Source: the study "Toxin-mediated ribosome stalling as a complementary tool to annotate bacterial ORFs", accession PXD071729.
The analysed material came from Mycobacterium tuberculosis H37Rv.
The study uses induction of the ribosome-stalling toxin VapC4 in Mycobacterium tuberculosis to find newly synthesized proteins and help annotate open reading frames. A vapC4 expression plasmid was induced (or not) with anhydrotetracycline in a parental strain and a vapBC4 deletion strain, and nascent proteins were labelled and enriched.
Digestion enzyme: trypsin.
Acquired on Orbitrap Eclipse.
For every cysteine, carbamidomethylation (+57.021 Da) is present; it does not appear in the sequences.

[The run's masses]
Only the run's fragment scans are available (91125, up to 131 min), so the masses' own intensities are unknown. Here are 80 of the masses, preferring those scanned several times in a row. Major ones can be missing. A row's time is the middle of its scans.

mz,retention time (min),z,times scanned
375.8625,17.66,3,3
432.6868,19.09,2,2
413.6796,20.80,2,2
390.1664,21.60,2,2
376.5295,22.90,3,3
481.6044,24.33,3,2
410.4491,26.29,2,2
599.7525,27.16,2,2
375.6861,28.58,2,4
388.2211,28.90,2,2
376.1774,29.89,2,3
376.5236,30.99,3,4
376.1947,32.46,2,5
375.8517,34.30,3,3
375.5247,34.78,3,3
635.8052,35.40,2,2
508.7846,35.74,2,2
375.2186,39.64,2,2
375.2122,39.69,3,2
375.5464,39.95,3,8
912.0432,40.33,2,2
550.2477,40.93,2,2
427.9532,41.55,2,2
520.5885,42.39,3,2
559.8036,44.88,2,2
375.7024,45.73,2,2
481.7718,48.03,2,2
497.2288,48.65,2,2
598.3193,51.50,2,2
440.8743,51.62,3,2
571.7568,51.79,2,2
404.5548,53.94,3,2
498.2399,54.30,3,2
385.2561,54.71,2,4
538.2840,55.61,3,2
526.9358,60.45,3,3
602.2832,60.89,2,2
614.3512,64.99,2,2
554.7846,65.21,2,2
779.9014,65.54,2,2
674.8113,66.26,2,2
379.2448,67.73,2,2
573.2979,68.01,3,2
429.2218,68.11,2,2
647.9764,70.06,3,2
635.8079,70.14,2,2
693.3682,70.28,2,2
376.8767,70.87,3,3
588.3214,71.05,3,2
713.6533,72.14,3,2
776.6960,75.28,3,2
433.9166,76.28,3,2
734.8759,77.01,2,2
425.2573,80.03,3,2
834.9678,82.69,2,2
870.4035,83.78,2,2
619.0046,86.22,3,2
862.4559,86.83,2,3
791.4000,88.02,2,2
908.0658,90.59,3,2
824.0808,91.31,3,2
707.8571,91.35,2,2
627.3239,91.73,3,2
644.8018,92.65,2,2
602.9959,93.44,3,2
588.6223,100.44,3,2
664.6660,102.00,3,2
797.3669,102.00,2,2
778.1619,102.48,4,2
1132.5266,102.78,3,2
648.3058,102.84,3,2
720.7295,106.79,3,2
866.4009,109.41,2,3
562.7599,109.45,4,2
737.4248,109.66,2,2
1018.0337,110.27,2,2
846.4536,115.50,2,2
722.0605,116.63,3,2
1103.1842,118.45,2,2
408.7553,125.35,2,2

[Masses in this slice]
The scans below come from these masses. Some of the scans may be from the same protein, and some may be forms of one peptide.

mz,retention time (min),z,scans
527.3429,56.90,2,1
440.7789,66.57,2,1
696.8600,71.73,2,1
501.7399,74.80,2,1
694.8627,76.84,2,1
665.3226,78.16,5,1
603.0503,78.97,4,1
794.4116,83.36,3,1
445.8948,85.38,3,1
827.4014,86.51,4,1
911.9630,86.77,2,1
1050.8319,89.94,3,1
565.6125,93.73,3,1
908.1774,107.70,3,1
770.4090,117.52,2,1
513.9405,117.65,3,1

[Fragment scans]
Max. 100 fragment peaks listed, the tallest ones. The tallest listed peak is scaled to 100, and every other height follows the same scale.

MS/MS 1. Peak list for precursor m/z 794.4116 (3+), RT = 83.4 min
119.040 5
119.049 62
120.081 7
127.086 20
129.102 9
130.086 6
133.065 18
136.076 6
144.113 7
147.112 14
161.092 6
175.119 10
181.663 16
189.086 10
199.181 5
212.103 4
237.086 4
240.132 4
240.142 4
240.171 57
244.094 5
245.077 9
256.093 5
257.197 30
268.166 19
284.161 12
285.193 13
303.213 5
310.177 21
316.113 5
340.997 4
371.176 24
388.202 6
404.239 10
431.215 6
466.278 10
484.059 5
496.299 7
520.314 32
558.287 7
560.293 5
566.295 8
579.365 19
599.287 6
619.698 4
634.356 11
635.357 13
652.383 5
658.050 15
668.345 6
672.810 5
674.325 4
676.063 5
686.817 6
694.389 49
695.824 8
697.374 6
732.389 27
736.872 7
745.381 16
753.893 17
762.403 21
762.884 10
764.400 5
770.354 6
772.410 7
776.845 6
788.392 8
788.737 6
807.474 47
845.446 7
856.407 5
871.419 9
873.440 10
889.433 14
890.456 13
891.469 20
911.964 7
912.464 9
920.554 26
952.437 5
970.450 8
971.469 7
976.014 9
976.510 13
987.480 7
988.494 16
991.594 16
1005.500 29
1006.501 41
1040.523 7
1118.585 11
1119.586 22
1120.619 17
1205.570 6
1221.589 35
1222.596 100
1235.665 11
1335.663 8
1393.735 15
Rank 1: STLEKDNTVGTDEALLDIYRK
Confidence in the match: secure
Competing matches: -
Protein: DNA-directed RNA polymerase subunit beta (rpoB, P9WGY9)
Ion assignments: 129.102 is y1-H2O+, 130.086 is y1-NH3+, 136.076 is Y immonium, 147.112 is y1+, 161.092 is a2+, 189.086 is b2+, 284.161 is b3-H2O+, 303.213 is y2+, 316.113 is internal DEA, 404.239 is y6++, 431.215 is b4+, 466.278 is y3+, 496.299 is y8++, 579.365 is y4+, 674.325 is b6+, 686.817 is b13-H2O++, 694.389 is y5+, 695.824 is b13++, 697.374 is y12++, 770.354 is b7-H2O+, 788.392 is b7+, 788.737 is precursor-NH3+++, 807.474 is y6+, 845.446 is y15-H2O++, 871.419 is b8-H2O+, 889.433 is b8+, 911.964 is y16++, 912.464 is y16++ M+1, 920.554 is y7+, 971.469 is b9-NH3+, 976.014 is y17++, 976.510 is y17++ M+1, 988.494 is b9+, 991.594 is y8+, 1040.523 is y18++, 1120.619 is y9+, 1235.665 is y10+, 1393.735 is y12+

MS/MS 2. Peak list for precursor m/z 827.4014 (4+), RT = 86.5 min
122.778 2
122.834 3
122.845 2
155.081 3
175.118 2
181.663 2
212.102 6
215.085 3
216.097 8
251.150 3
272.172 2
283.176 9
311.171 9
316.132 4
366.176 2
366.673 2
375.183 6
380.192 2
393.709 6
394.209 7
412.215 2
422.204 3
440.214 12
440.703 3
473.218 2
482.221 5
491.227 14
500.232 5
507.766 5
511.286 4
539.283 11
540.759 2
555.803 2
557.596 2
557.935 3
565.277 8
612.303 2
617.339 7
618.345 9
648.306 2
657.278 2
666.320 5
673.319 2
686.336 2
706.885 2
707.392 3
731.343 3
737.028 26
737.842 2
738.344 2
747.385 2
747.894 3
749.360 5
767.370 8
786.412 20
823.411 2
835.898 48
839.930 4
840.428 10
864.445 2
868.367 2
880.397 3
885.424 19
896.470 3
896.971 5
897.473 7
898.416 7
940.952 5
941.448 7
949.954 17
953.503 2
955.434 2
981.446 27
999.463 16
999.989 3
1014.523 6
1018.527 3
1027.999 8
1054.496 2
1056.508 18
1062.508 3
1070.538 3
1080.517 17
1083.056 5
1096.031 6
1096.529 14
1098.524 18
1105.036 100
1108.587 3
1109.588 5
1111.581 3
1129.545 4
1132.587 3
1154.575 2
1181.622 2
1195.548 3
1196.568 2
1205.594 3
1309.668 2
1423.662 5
Rank 1: LHEGQTTMTVPGGVEVPVETDDIDHFGNRR
Confidence in the match: secure
Competing matches: -
Protein: DNA-directed RNA polymerase subunit beta (rpoB, P9WGY9)
Ion assignments: 155.081 is internal PG, 175.118 is y1+, 212.102 is internal PGG, 251.150 is b2+, 311.171 is internal VPGG, 366.176 is internal IDH, 375.183 is b7-H2O++, 380.192 is b3+, 393.709 is y6++, 440.214 is internal PGGVE, 440.703 is b8-H2O++, 491.227 is b9-H2O++, 500.232 is b9++, 507.766 is y8++, 539.283 is internal PGGVEV, 540.759 is b10-H2O++, 557.596 is y14+++, 557.935 is y14+++ M+1, 565.277 is b5+, 648.306 is b6-H2O+, 657.278 is internal PVETDD, 666.320 is b6+, 673.319 is y11++, 737.028 is y20+++, 737.842 is y12++, 738.344 is y12++ M+1, 749.360 is b7-H2O+, 767.370 is b7+, 786.412 is y6+, 835.898 is y14++, 880.397 is b8-H2O+, 885.424 is y15++, 898.416 is b8+, 940.952 is y16-H2O++, 941.448 is y16-NH3++, 949.954 is y16++, 981.446 is b9-H2O+, 999.463 is b9+, 1014.523 is y8+, 1027.999 is y18++, 1056.508 is y19++, 1070.538 is a10+, 1080.517 is b10-H2O+, 1096.031 is y20-H2O++, 1096.529 is y20-NH3++, 1098.524 is b10+, 1105.036 is y20++, 1129.545 is y9+, 1154.575 is y21++, 1196.568 is y22-NH3++

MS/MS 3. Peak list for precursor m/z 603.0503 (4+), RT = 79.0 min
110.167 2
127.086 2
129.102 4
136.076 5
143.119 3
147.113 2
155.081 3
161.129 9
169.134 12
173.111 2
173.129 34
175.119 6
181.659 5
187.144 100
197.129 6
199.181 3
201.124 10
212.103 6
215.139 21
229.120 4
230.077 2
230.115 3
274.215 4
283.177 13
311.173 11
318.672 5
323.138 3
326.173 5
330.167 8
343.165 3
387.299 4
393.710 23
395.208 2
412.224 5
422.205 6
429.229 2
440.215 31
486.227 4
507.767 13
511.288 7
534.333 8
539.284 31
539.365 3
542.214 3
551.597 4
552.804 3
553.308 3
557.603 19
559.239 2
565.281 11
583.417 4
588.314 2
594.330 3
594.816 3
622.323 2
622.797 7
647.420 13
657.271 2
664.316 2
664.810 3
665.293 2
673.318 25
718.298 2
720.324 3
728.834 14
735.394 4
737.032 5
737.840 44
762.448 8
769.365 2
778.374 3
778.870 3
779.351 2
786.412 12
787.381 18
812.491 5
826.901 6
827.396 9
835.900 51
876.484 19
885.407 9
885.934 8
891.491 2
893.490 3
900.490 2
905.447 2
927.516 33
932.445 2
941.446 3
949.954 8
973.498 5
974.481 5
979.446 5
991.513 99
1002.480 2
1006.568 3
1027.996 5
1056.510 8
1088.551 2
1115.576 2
Against scan 2, this peptide measures about 897.40 Da lighter. Shared peaks include that scan's y11++, y12++, y14++, y14+++, y16++, y18++, y19++ and y20+++. Shifted by that mass: scan 2's b10+ to 201.124 (b2+ here).
Rank 1: TVPGGVEVPVETDDIDHFGNRR
Confidence in the match: secure
Competing matches: -
Protein: DNA-directed RNA polymerase subunit beta (rpoB, P9WGY9)
Ion assignments: 173.129 is a2+, 175.119 is y1+, 201.124 is b2+, 212.103 is internal PGG, 311.173 is internal VPGG, 326.173 is internal EVP, 330.167 is internal VET, 343.165 is internal GGVE, 393.710 is y6++, 412.224 is b5+, 440.215 is internal PGGVE, 507.767 is y8++, 511.288 is b6+, 539.284 is internal PGGVEV, 557.603 is y14+++, 565.281 is y9++, 622.323 is b7-H2O+, 622.797 is y10++, 657.271 is internal PVETDD, 664.316 is y11-H2O++, 664.810 is y11-NH3++, 673.318 is y11++, 728.834 is y12-H2O++, 737.032 is y20+++, 737.840 is y12++, 778.374 is y13-H2O++, 778.870 is y13-H2O++ M+1, 786.412 is y6+, 787.381 is y13++, 826.901 is y14-H2O++, 827.396 is y14-H2O++ M+1, 835.900 is y14++, 941.446 is y16-NH3++, 949.954 is y16++, 1027.996 is y18++, 1056.510 is y19++

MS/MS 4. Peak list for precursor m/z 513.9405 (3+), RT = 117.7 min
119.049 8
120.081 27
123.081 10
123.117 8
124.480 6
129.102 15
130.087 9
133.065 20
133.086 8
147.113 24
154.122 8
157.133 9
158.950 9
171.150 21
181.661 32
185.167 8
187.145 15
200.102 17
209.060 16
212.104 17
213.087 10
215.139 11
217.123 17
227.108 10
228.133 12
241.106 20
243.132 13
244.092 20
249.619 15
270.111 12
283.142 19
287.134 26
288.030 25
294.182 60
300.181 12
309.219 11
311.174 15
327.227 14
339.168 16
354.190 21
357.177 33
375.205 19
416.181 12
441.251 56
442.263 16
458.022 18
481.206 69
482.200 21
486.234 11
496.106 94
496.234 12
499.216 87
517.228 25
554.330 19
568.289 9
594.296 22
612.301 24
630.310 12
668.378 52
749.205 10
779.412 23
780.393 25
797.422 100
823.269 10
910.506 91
Rank 1: ESAQTLLENLFFK
Confidence in the match: secure
Competing matches: -
Protein: DNA-directed RNA polymerase subunit beta (rpoB, P9WGY9)
Ion assignments: 120.081 is F immonium, 129.102 is y1-H2O+, 130.087 is y1-NH3+, 147.113 is y1+, 187.145 is internal TL-CO, 200.102 is internal AQ, 215.139 is internal TL, 228.133 is internal NL, 243.132 is internal LE, 244.092 is internal EN, 270.111 is b3-H2O+, 287.134 is internal SAQ, 294.182 is y2+, 339.168 is internal LEN-H2O, 357.177 is internal LEN, 375.205 is internal NLF, 416.181 is b4+, 441.251 is y3+, 499.216 is b5-H2O+, 517.228 is b5+, 554.330 is y4+, 612.301 is b6-H2O+, 630.310 is b6+, 668.378 is y5+, 779.412 is y6-H2O+, 780.393 is y6-NH3+, 797.422 is y6+, 910.506 is y7+

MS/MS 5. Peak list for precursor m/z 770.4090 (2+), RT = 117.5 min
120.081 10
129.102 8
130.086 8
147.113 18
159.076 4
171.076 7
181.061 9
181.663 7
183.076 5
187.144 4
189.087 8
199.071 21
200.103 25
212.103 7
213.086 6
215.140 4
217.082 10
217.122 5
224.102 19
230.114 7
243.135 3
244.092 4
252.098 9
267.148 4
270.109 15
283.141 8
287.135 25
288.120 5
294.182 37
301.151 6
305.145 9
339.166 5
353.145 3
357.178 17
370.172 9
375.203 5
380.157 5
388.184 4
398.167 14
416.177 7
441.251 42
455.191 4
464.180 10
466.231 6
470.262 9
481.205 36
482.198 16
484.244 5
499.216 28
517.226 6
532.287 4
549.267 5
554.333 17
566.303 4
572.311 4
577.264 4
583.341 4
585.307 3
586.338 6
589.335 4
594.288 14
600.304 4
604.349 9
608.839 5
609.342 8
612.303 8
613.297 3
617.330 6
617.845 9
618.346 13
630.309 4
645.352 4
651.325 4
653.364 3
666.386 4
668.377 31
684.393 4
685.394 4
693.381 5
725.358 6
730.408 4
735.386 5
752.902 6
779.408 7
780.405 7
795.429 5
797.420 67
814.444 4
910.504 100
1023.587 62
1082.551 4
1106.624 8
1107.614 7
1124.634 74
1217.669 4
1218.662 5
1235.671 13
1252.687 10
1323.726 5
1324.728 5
Same neutral mass as scan 4, in a different charge state and at about the same time. Shared peaks include scan 4's b6+, y1+, y2+, y3+, y4+, y5+, y6+ and y7+.
Rank 1: ESAQTLLENLFFK
Confidence in the match: secure
Competing matches: -
Protein: DNA-directed RNA polymerase subunit beta (rpoB, P9WGY9)
Ion assignments: 120.081 is F immonium, 129.102 is y1-H2O+, 130.086 is y1-NH3+, 147.113 is y1+, 159.076 is internal SA, 187.144 is internal TL-CO, 189.087 is a2+, 199.071 is b2-H2O+, 200.103 is internal AQ, 212.103 is internal QT-H2O, 215.140 is internal TL, 217.082 is b2+, 230.114 is internal QT, 243.135 is internal LE, 244.092 is internal EN, 270.109 is b3-H2O+, 283.141 is internal AQT-H2O, 287.135 is internal SAQ, 288.120 is b3+, 294.182 is y2+, 301.151 is internal AQT, 339.166 is internal LEN-H2O, 357.178 is internal LEN, 375.203 is internal NLF, 388.184 is a4+, 398.167 is b4-H2O+, 416.177 is b4+, 441.251 is y3+, 470.262 is internal LLEN, 499.216 is b5-H2O+, 517.226 is b5+, 554.333 is y4+, 612.303 is b6-H2O+, 617.845 is y10-H2O++, 618.346 is y10-H2O++ M+1, 630.309 is b6+, 653.364 is y11-H2O++, 668.377 is y5+, 779.408 is y6-H2O+, 797.420 is y6+, 910.504 is y7+, 1023.587 is y8+, 1106.624 is y9-H2O+, 1107.614 is y9-NH3+, 1124.634 is y9+, 1235.671 is y10-NH3+, 1252.687 is y10+, 1323.726 is y11+, 1324.728 is y11+ M+1

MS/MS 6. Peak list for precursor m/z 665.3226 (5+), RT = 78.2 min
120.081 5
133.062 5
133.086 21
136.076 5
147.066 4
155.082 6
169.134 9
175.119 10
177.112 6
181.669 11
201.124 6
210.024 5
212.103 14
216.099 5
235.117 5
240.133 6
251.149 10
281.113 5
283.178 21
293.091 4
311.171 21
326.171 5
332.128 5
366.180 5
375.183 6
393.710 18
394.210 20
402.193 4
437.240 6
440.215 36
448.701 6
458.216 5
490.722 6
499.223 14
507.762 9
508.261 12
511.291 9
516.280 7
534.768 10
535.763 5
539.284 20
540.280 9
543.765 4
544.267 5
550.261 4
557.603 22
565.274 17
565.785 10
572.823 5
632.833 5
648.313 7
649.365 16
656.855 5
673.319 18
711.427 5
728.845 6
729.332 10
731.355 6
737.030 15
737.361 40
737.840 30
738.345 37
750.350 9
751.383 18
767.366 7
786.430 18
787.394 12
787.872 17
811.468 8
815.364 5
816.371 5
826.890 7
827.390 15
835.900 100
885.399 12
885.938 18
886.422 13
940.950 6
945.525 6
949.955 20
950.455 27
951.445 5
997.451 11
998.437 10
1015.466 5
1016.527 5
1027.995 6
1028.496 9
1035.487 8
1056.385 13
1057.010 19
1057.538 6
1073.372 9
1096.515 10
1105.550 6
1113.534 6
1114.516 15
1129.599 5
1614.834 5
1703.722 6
Compared with scan 2, this peptide measures about 16.00 Da heavier. Shared peaks include scan 2's y8++, y11++, y12++, y14++, y14+++, y16++, y18++ and y20+++. Shifted by that mass: that scan's b9+ to 1015.466, b10+ to 1114.516.
Rank 1: LHEGQTTM[+15.9949]TVPGGVEVPVETDDIDHFGNRR
Confidence in the match: secure
Competing matches: -
Protein: DNA-directed RNA polymerase subunit beta (rpoB, P9WGY9)
Ion assignments: 120.081 is F immonium, 175.119 is y1+, 212.103 is internal PGG, 251.149 is b2+, 311.171 is internal VPGG, 326.171 is internal EVP, 366.180 is internal IDH, 375.183 is b7-H2O++, 393.710 is y6++, 440.215 is internal PGGVE, 448.701 is b8-H2O++, 499.223 is b9-H2O++, 507.762 is y8++, 539.284 is internal PGGVEV, 557.603 is y14+++, 565.274 is b5+, 648.313 is b6-H2O+, 649.365 is y5+, 673.319 is y11++, 728.845 is y12-H2O++, 729.332 is y12-NH3++, 737.030 is y20+++, 737.840 is y12++, 738.345 is y12++ M+1, 750.350 is b7-NH3+, 767.366 is b7+, 826.890 is b16++, 827.390 is y14-NH3++, 835.900 is y14++, 886.422 is y24+++, 940.950 is y16-H2O++, 949.955 is y16++, 950.455 is y16++ M+1, 997.451 is b9-H2O+, 998.437 is b9-NH3+, 1015.466 is b9+, 1027.995 is y18++, 1028.496 is y18++ M+1, 1096.515 is b10-H2O+, 1114.516 is b10+

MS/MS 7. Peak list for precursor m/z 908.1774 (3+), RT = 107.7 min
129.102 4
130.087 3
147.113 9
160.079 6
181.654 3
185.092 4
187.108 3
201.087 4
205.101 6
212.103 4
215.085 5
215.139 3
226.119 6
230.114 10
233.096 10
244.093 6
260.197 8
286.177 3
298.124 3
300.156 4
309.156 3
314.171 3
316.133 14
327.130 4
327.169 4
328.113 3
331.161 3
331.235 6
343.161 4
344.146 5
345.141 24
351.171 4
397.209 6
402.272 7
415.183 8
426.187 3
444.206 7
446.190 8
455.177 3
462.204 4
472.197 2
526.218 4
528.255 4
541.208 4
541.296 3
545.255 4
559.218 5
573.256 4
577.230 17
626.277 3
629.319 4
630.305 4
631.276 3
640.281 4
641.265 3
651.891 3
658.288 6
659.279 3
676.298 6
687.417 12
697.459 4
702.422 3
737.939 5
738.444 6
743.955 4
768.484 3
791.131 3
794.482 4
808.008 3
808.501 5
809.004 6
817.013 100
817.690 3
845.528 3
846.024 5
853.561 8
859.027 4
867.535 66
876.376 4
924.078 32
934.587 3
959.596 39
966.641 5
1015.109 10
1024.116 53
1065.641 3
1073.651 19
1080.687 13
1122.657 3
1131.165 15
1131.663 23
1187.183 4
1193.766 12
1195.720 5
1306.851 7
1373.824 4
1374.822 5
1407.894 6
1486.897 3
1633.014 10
Rank 1: MTTQDVEAITPQTLINIRPVVAAIK
Confidence in the match: secure
Competing matches: -
Protein: DNA-directed RNA polymerase subunit beta (rpoB, P9WGY9)
Ion assignments: 129.102 is y1-H2O+, 130.087 is y1-NH3+, 147.113 is y1+, 201.087 is internal EA, 205.101 is a2+, 212.103 is internal TQ-H2O, 215.085 is b2-H2O+, 215.139 is internal IT, 226.119 is internal PQ, 230.114 is internal TQ, 233.096 is b2+, 244.093 is internal QD, 260.197 is y2+, 286.177 is internal AIT, 300.156 is internal VEA, 309.156 is internal TPQ-H2O, 314.171 is internal EAI, 316.133 is b3-H2O+, 327.130 is internal TQD-H2O, 327.169 is internal TPQ, 331.161 is internal TTQ, 331.235 is y3+, 343.161 is internal QDV, 344.146 is internal DVE, 345.141 is internal TQD, 402.272 is y4+, 415.183 is internal DVEA, 444.206 is internal TQDV, 446.190 is internal TTQD, 462.204 is b4+, 559.218 is b5-H2O+, 577.230 is b5+, 658.288 is b6-H2O+, 676.298 is b6+, 697.459 is y7+, 768.484 is y14++, 808.008 is y15-H2O++, 808.501 is y15-NH3++, 809.004 is y15-NH3++ M+1, 817.013 is y15++, 853.561 is y8+, 859.027 is y16-NH3++, 867.535 is y16++, 876.376 is b8+, 924.078 is y17++, 959.596 is y18++, 966.641 is y9+, 1015.109 is y19-H2O++, 1024.116 is y19++, 1073.651 is y20++, 1080.687 is y10+, 1122.657 is y21-NH3++, 1131.165 is y21++, 1131.663 is y21++ M+1, 1193.766 is y11+, 1306.851 is y12+, 1407.894 is y13+, 1633.014 is y15+

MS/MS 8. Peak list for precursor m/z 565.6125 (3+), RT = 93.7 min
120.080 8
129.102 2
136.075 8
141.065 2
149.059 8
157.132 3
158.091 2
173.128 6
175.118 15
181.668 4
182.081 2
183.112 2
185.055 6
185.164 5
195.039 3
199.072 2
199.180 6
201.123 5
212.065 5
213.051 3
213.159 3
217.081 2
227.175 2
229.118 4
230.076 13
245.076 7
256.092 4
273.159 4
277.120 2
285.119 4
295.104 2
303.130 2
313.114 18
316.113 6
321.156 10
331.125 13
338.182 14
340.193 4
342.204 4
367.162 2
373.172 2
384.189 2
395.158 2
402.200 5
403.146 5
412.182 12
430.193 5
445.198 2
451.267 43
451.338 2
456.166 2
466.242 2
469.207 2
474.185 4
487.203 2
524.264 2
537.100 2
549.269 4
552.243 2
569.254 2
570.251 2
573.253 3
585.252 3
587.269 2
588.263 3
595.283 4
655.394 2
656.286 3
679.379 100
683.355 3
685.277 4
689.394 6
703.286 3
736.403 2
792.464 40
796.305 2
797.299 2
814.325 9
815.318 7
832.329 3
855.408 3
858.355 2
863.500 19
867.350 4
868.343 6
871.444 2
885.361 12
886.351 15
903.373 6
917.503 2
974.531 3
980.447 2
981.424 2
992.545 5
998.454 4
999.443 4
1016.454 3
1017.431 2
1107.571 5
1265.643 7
Rank 1: DNTVGTDEALLDIYR
Confidence in the match: secure
Competing matches: -
Protein: DNA-directed RNA polymerase subunit beta (rpoB, P9WGY9)
Ion assignments: 136.075 is Y immonium, 158.091 is y1-NH3+, 173.128 is internal TV-CO, 175.118 is y1+, 183.112 is internal TV-H2O, 199.072 is internal TD-H2O, 199.180 is internal LL-CO, 201.123 is internal TV, 212.065 is b2-H2O+, 213.051 is b2-NH3+, 217.081 is internal TD, 227.175 is internal LL, 229.118 is internal LD, 230.076 is b2+, 245.076 is internal DE, 303.130 is a3+, 313.114 is b3-H2O+, 316.113 is internal DEA, 321.156 is y2-NH3+, 331.125 is b3+, 338.182 is y2+, 340.193 is y5++, 342.204 is internal LLD, 373.172 is internal VGTD, 402.200 is a4+, 403.146 is internal GTDE, 412.182 is b4-H2O+, 430.193 is b4+, 451.267 is y3+, 469.207 is b5-H2O+, 549.269 is y4-NH3+, 570.251 is b6-H2O+, 588.263 is b6+, 679.379 is y5+, 685.277 is b7-H2O+, 703.286 is b7+, 792.464 is y6+, 814.325 is b8-H2O+, 832.329 is b8+, 863.500 is y7+, 885.361 is b9-H2O+, 886.351 is b9-NH3+, 903.373 is b9+, 974.531 is y8-H2O+, 992.545 is y8+, 998.454 is b10-H2O+, 1016.454 is b10+, 1107.571 is y9+, 1265.643 is y11+

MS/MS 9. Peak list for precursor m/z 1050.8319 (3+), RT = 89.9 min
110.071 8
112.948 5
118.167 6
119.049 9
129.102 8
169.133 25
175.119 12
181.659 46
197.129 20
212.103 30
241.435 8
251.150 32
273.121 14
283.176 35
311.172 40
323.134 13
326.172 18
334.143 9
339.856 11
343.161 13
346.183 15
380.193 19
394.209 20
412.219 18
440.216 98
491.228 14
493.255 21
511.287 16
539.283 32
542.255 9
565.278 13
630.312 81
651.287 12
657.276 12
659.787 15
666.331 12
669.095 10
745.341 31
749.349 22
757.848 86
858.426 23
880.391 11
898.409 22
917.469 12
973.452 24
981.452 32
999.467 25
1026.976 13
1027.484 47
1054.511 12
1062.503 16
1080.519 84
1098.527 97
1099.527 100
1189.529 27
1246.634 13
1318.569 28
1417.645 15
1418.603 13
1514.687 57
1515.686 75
Against scan 2, this peptide measures about 156.10 Da lighter. The peaks in common include that scan's b2+, b3+, b5+, b6+, b8+, b9+, b10+ and y1+. Shifted by that mass, divided by the ion's charge: scan 2's y6+ to 630.312 (y5+ here), y8+ to 858.426 (y7+ here), y9+ to 973.452 (y8+ here), y12++ to 659.787 (y11++ here), y14++ to 757.848 (y13++ here).
Rank 1: LHEGQTTMTVPGGVEVPVETDDIDHFGNR
Confidence in the match: secure
Competing matches: -
Protein: DNA-directed RNA polymerase subunit beta (rpoB, P9WGY9)
Ion assignments: 110.071 is H immonium, 169.133 is internal VP-CO, 175.119 is y1+, 197.129 is internal VP, 212.103 is internal PGG, 251.150 is b2+, 311.172 is internal VPGG, 326.172 is internal EVP, 334.143 is internal TTM, 343.161 is internal GGVE, 346.183 is y3+, 380.193 is b3+, 440.216 is internal PGGVE, 491.228 is b9-H2O++, 493.255 is y4+, 539.283 is internal PGGVEV, 565.278 is b5+, 630.312 is y5+, 657.276 is internal PVETDD, 659.787 is y11++, 666.331 is b6+, 745.341 is y6+, 749.349 is b7-H2O+, 757.848 is y13++, 858.426 is y7+, 880.391 is b8-H2O+, 898.409 is b8+, 973.452 is y8+, 981.452 is b9-H2O+, 999.467 is b9+, 1026.976 is y19++, 1080.519 is b10-H2O+, 1098.527 is b10+, 1099.527 is b10+ M+1, 1189.529 is y10+, 1318.569 is y11+, 1417.645 is y12+, 1514.687 is y13+, 1515.686 is y13+ M+1

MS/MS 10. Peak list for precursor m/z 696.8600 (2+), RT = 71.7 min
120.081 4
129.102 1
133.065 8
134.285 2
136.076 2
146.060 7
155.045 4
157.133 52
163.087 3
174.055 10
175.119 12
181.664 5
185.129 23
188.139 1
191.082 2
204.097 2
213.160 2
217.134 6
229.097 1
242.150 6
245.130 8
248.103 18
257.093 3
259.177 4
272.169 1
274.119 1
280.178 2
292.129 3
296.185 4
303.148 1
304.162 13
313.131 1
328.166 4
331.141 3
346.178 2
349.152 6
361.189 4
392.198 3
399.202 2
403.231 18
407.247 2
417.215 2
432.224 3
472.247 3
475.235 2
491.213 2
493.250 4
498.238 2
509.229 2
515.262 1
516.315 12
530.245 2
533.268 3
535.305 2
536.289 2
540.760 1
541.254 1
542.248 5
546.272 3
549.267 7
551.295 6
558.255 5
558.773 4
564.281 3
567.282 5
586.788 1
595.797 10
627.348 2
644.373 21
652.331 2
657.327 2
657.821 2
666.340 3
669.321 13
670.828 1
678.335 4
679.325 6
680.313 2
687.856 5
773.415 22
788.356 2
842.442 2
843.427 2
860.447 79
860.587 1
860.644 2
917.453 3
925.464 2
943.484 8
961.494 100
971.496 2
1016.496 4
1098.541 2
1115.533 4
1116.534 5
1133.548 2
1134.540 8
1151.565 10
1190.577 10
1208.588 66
Rank 1: ALGW[+3.9949]TSEQIVER
Confidence in the match: probable
Competing matches: -
Protein: DNA-directed RNA polymerase subunit beta (rpoB, P9WGY9)
Ion assignments: 157.133 is a2+, 175.119 is y1+, 185.129 is b2+, 213.160 is internal IV, 242.150 is b3+, 248.103 is internal GW[+3.9949], 274.119 is internal W[+3.9949]T-H2O, 292.129 is internal W[+3.9949]T, 304.162 is y2+, 331.141 is internal GW[+3.9949]T-H2O, 349.152 is internal GW[+3.9949]T, 361.189 is internal LGW[+3.9949], 403.231 is y3+, 432.224 is b4+, 472.247 is y8-H2O++, 515.262 is b5-H2O+, 516.315 is y4+, 533.268 is b5+, 567.282 is y9-H2O++, 595.797 is y10-H2O++, 627.348 is y5-NH3+, 644.373 is y5+, 652.331 is y11-H2O++, 687.856 is precursor-H2O++, 773.415 is y6+, 842.442 is y7-H2O+, 843.427 is y7-NH3+, 860.447 is y7+, 943.484 is y8-H2O+, 961.494 is y8+, 1133.548 is y9-H2O+, 1134.540 is y9-NH3+, 1151.565 is y9+, 1190.577 is y10-H2O+, 1208.588 is y10+

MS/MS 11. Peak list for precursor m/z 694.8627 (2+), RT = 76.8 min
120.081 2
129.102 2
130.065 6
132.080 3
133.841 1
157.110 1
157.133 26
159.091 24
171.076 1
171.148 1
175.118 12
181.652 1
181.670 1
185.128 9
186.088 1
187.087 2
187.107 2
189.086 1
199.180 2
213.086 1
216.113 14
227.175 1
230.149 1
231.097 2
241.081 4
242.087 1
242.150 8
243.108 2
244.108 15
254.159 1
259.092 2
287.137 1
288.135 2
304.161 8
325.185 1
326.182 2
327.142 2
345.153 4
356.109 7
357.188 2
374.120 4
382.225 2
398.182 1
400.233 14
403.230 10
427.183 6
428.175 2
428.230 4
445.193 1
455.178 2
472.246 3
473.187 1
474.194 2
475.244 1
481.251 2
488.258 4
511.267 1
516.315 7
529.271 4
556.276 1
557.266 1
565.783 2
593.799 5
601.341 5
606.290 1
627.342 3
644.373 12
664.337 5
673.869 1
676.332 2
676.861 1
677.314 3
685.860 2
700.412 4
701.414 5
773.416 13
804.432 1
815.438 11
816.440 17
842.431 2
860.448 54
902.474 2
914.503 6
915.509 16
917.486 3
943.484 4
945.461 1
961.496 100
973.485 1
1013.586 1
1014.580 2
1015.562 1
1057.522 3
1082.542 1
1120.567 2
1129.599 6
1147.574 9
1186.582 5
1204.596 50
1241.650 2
Compared with scan 10, the neutral mass is about 3.99 Da lighter. Recurring here: scan 10's y1+, y2+, y3+, y4+, y5+, y6+, y7+ and y8+. Moved by the same mass: that scan's b4+ to 428.230, y9+ to 1147.574, y10+ to 1204.596.
Rank 1: ALGWTSEQIVER
Confidence in the match: secure
Competing matches: -
Protein: DNA-directed RNA polymerase subunit beta (rpoB, P9WGY9)
Ion assignments: 157.110 is y1-H2O+, 157.133 is a2+, 159.091 is W immonium, 171.076 is internal TS-H2O, 175.118 is y1+, 185.128 is b2+, 189.086 is internal TS, 216.113 is internal GW-CO, 242.150 is b3+, 244.108 is internal GW, 287.137 is y2-NH3+, 288.135 is internal WT, 304.161 is y2+, 400.233 is a4+, 403.230 is y3+, 428.230 is b4+, 472.246 is y8-H2O++, 481.251 is y8++, 511.267 is b5-H2O+, 516.315 is y4+, 565.783 is y9-NH3++, 593.799 is y10-H2O++, 627.342 is y5-NH3+, 644.373 is y5+, 685.860 is precursor-H2O++, 773.416 is y6+, 842.431 is y7-H2O+, 860.448 is y7+, 943.484 is y8-H2O+, 961.496 is y8+, 1147.574 is y9+, 1186.582 is y10-H2O+, 1204.596 is y10+
Probably mixed in: EEDVVDVINQAR, charge 2, m/z 693.85; its peaks: 259.092 is b2+, 374.120 is b3+, 473.187 is b4+, 488.258 is y4+, 601.341 is y5+, 700.412 is y6+, 815.438 is y7+, 914.503 is y8+

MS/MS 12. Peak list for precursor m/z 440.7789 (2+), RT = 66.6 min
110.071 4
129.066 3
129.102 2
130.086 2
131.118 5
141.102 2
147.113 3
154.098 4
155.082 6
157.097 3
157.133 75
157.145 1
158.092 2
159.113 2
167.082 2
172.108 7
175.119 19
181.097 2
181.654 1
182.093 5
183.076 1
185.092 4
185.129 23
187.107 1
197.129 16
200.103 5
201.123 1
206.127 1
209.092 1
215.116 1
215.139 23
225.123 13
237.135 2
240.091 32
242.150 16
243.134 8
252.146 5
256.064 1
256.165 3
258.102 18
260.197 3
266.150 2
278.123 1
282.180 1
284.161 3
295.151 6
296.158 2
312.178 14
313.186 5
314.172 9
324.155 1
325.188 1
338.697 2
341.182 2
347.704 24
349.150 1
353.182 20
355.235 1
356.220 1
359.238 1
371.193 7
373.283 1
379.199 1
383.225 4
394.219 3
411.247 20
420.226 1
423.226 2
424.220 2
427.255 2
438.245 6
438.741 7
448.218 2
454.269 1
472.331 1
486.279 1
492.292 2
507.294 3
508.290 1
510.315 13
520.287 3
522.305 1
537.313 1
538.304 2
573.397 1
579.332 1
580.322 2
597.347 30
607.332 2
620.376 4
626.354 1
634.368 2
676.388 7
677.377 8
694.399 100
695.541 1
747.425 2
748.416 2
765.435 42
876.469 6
Rank 1: [-17.0265]-QPVTVLLK
Confidence in the match: probable
Competing matches: -
Protein: DNA-directed RNA polymerase subunit beta (rpoB, P9WGY9)
Ion assignments: 129.102 is y1-H2O+, 130.086 is y1-NH3+, 147.113 is y1+, 181.097 is a2+, 209.092 is b2+, 260.197 is y2+, 373.283 is y3+, 573.397 is y5+
Probably mixed in: ALELQAPSVVHR, charge 3, m/z 440.59; its peaks: 175.119 is y1+, 185.129 is b2+, 312.178 is y2+, 314.172 is b3+, 411.247 is y3+, 427.255 is b4+, 510.315 is y4+, 597.347 is y5+, 626.354 is b6+, 694.399 is y6+, 765.435 is y7+

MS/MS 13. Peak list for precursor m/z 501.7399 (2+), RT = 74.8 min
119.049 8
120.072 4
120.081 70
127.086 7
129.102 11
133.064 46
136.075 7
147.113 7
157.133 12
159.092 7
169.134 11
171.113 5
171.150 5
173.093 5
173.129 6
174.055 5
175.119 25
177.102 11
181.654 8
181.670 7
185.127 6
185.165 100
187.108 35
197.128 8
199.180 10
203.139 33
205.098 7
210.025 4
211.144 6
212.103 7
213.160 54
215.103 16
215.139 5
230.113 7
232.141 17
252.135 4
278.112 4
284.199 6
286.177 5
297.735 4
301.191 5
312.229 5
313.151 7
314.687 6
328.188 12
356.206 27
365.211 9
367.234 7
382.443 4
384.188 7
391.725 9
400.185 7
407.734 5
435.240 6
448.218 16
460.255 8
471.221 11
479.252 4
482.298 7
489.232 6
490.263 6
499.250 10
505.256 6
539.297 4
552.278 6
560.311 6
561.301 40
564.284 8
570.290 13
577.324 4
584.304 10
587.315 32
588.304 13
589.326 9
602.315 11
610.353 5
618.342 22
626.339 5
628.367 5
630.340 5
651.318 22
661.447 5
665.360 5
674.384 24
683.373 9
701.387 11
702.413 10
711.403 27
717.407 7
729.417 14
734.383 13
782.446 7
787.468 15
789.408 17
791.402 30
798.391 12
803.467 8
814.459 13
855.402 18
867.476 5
Rank 1: FGFSEIM[+15.9949]R
Confidence in the match: probable
Competing matches: -
Protein: DNA-directed RNA polymerase subunit beta (rpoB, P9WGY9)
Ion assignments: 120.081 is F immonium, 175.119 is y1+, 177.102 is a2+, 205.098 is b2+, 435.240 is y3+, 564.284 is y4+, 587.315 is y5-CH4SO+, 651.318 is y5+, 734.383 is y6-CH4SO+, 798.391 is y6+, 855.402 is y7+
Probably mixed in: DVLLLTDGR, charge 2, m/z 501.28; its peaks: 215.103 is b2+, 232.141 is y2+, 328.188 is b3+, 448.218 is y4+, 561.301 is y5+, 674.384 is y6+, 787.468 is y7+

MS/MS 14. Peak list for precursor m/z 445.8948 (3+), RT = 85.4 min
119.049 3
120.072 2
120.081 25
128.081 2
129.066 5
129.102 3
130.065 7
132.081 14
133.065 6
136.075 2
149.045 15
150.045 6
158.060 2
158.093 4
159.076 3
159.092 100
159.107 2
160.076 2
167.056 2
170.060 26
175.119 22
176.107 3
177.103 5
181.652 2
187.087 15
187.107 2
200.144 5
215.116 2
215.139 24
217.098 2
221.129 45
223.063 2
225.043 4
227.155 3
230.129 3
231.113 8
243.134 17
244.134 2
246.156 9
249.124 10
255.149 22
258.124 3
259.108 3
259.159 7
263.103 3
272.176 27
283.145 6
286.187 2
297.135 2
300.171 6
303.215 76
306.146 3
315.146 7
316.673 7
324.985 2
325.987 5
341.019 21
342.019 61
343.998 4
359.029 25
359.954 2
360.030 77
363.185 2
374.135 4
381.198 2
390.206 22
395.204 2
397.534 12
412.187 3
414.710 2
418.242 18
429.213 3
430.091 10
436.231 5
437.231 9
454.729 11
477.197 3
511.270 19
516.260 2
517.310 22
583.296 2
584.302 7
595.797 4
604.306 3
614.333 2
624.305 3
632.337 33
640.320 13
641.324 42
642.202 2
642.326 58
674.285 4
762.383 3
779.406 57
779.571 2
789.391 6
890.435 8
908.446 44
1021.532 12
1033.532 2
Rank 1: GAWLEFDVDKR
Confidence in the match: secure
Competing matches: -
Protein: DNA-directed RNA polymerase subunit beta (rpoB, P9WGY9)
Ion assignments: 120.081 is F immonium, 129.066 is b2+, 158.093 is y1-NH3+, 159.092 is W immonium, 175.119 is y1+, 215.139 is internal LE-CO, 230.129 is internal AW-CO, 243.134 is internal LE, 258.124 is internal AW, 259.159 is y4++, 263.103 is internal FD, 272.176 is internal WL-CO, 286.187 is y2-NH3+, 297.135 is b3-H2O+, 300.171 is internal WL, 303.215 is y2+, 315.146 is b3+, 316.673 is y5++, 381.198 is y6-H2O++, 390.206 is y6++, 418.242 is y3+, 429.213 is internal WLE, 454.729 is y7++, 477.197 is internal FDVD, 511.270 is y8++, 517.310 is y4+, 595.797 is y9-NH3++, 604.306 is y9++, 632.337 is y5+, 762.383 is y6-NH3+, 779.406 is y6+, 890.435 is y7-H2O+, 908.446 is y7+, 1021.532 is y8+
Probably mixed in: TFGFGFGR, charge 2, m/z 444.72; its peaks: 249.124 is b2+, 306.146 is b3+, 436.231 is y4+, 583.296 is y5+, 640.320 is y6+

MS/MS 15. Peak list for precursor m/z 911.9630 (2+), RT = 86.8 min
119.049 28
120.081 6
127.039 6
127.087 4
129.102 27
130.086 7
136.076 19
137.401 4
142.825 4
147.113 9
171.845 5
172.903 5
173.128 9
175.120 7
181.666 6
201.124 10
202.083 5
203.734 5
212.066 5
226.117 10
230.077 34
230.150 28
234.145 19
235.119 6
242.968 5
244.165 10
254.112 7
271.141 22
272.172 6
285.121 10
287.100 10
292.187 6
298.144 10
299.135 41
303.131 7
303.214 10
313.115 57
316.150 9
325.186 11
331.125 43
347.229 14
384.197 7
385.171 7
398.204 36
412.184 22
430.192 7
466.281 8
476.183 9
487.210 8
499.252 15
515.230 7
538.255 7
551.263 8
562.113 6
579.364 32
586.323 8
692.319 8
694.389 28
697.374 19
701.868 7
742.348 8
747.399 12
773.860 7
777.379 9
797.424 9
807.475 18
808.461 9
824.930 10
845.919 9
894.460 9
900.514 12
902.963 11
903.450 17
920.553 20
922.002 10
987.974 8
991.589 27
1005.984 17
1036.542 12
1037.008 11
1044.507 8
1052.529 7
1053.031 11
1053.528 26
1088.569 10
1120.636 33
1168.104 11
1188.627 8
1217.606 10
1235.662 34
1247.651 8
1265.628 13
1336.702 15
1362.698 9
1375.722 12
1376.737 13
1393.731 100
Relative to scan 8, this peptide measures about 128.10 Da heavier. Recurring here: scan 8's b2+, b3+ and b4+. Moved by the same mass: that scan's y1+ to 303.214 (y2+ here), y2+ to 466.281 (y3+ here), y3+ to 579.364 (y4+ here), y5+ to 807.475 (y6+ here), y6+ to 920.553 (y7+ here).
Rank 1: DNTVGTDEALLDIYRK
Confidence in the match: secure
Competing matches: -
Protein: DNA-directed RNA polymerase subunit beta (rpoB, P9WGY9)
Ion assignments: 129.102 is y1-H2O+, 130.086 is y1-NH3+, 136.076 is Y immonium, 147.113 is y1+, 173.128 is internal TV-CO, 201.124 is internal TV, 202.083 is a2+, 212.066 is b2-H2O+, 230.077 is b2+, 303.131 is a3+, 303.214 is y2+, 313.115 is b3-H2O+, 331.125 is b3+, 412.184 is b4-H2O+, 430.192 is b4+, 466.281 is y3+, 487.210 is b5+, 579.364 is y4+, 694.389 is y5+, 697.374 is y12++, 797.424 is y14++, 807.475 is y6+, 902.963 is precursor-H2O++, 903.450 is precursor-NH3++, 920.553 is y7+, 991.589 is y8+, 1120.636 is y9+, 1235.662 is y10+, 1336.702 is y11+, 1375.722 is y12-H2O+, 1376.737 is y12-H2O+ M+1, 1393.731 is y12+

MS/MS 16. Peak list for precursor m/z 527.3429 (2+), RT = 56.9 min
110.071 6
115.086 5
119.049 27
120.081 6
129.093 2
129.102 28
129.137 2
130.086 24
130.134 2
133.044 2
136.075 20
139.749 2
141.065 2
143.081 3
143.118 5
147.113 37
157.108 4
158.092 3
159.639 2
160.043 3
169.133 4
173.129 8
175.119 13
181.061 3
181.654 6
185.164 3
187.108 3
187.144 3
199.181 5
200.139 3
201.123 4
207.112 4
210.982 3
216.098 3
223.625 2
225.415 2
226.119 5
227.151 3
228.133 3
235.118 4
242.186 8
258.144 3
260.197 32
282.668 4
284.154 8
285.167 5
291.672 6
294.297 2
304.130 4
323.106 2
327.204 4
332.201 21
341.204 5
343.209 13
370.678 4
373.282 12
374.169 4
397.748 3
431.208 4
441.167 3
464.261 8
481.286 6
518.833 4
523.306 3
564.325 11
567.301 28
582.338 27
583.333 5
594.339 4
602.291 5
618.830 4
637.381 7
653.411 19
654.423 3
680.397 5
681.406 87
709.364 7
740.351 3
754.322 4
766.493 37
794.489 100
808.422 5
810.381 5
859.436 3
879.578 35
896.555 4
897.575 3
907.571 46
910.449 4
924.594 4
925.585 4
Compared with scan 12, this peptide measures about 173.13 Da heavier. The peaks in common include scan 12's y1+, y2+ and y3+.
Rank 1: RQPVTVLLK
Confidence in the match: secure
Competing matches: -
Protein: DNA-directed RNA polymerase subunit beta (rpoB, P9WGY9)
Ion assignments: 129.102 is y1-H2O+, 130.086 is y1-NH3+, 147.113 is y1+, 173.129 is internal VT-CO, 201.123 is internal VT, 226.119 is internal QP, 242.186 is y2-H2O+, 260.197 is y2+, 282.668 is b5-H2O++, 285.167 is b2+, 291.672 is b5++, 332.201 is b6-H2O++, 341.204 is b6++, 373.282 is y3+, 397.748 is b7++, 464.261 is b4-NH3+, 481.286 is b4+, 518.833 is precursor-NH3++, 564.325 is b5-H2O+, 582.338 is b5+, 653.411 is a6+, 681.406 is b6+, 766.493 is a7+, 794.489 is b7+, 879.578 is y8-H2O+, 897.575 is y8+, 907.571 is b8+

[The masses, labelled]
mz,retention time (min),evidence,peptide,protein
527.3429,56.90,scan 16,RQPVTVLLK,rpoB
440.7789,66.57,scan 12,[-17.0265]-QPVTVLLK,rpoB
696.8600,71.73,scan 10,ALGW[+3.9949]TSEQIVER,rpoB
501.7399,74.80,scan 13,FGFSEIM[+15.9949]R,rpoB
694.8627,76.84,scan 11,ALGWTSEQIVER,rpoB
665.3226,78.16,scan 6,LHEGQTTM[+15.9949]TVPGGVEVPVETDDIDHFGNRR,rpoB
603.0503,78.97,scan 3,TVPGGVEVPVETDDIDHFGNRR,rpoB
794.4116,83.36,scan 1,STLEKDNTVGTDEALLDIYRK,rpoB
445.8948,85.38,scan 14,GAWLEFDVDKR,rpoB
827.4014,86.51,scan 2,LHEGQTTMTVPGGVEVPVETDDIDHFGNRR,rpoB
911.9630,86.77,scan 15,DNTVGTDEALLDIYRK,rpoB
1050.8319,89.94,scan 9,LHEGQTTMTVPGGVEVPVETDDIDHFGNR,rpoB
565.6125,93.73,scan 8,DNTVGTDEALLDIYR,rpoB
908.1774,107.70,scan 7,MTTQDVEAITPQTLINIRPVVAAIK,rpoB
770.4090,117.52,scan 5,ESAQTLLENLFFK,rpoB
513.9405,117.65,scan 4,ESAQTLLENLFFK,rpoB

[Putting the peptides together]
- Scans 1, 2, 3, 4, 5, 6, 7, 8, 9, 10, 11, 12, 13, 14, 15 and 16: 13 peptides of DNA-directed RNA polymerase subunit beta (rpoB, P9WGY9). These scans cover residues 209-219, 231-280, 290-302, 348-377 and 404-428 of its 1178 residues.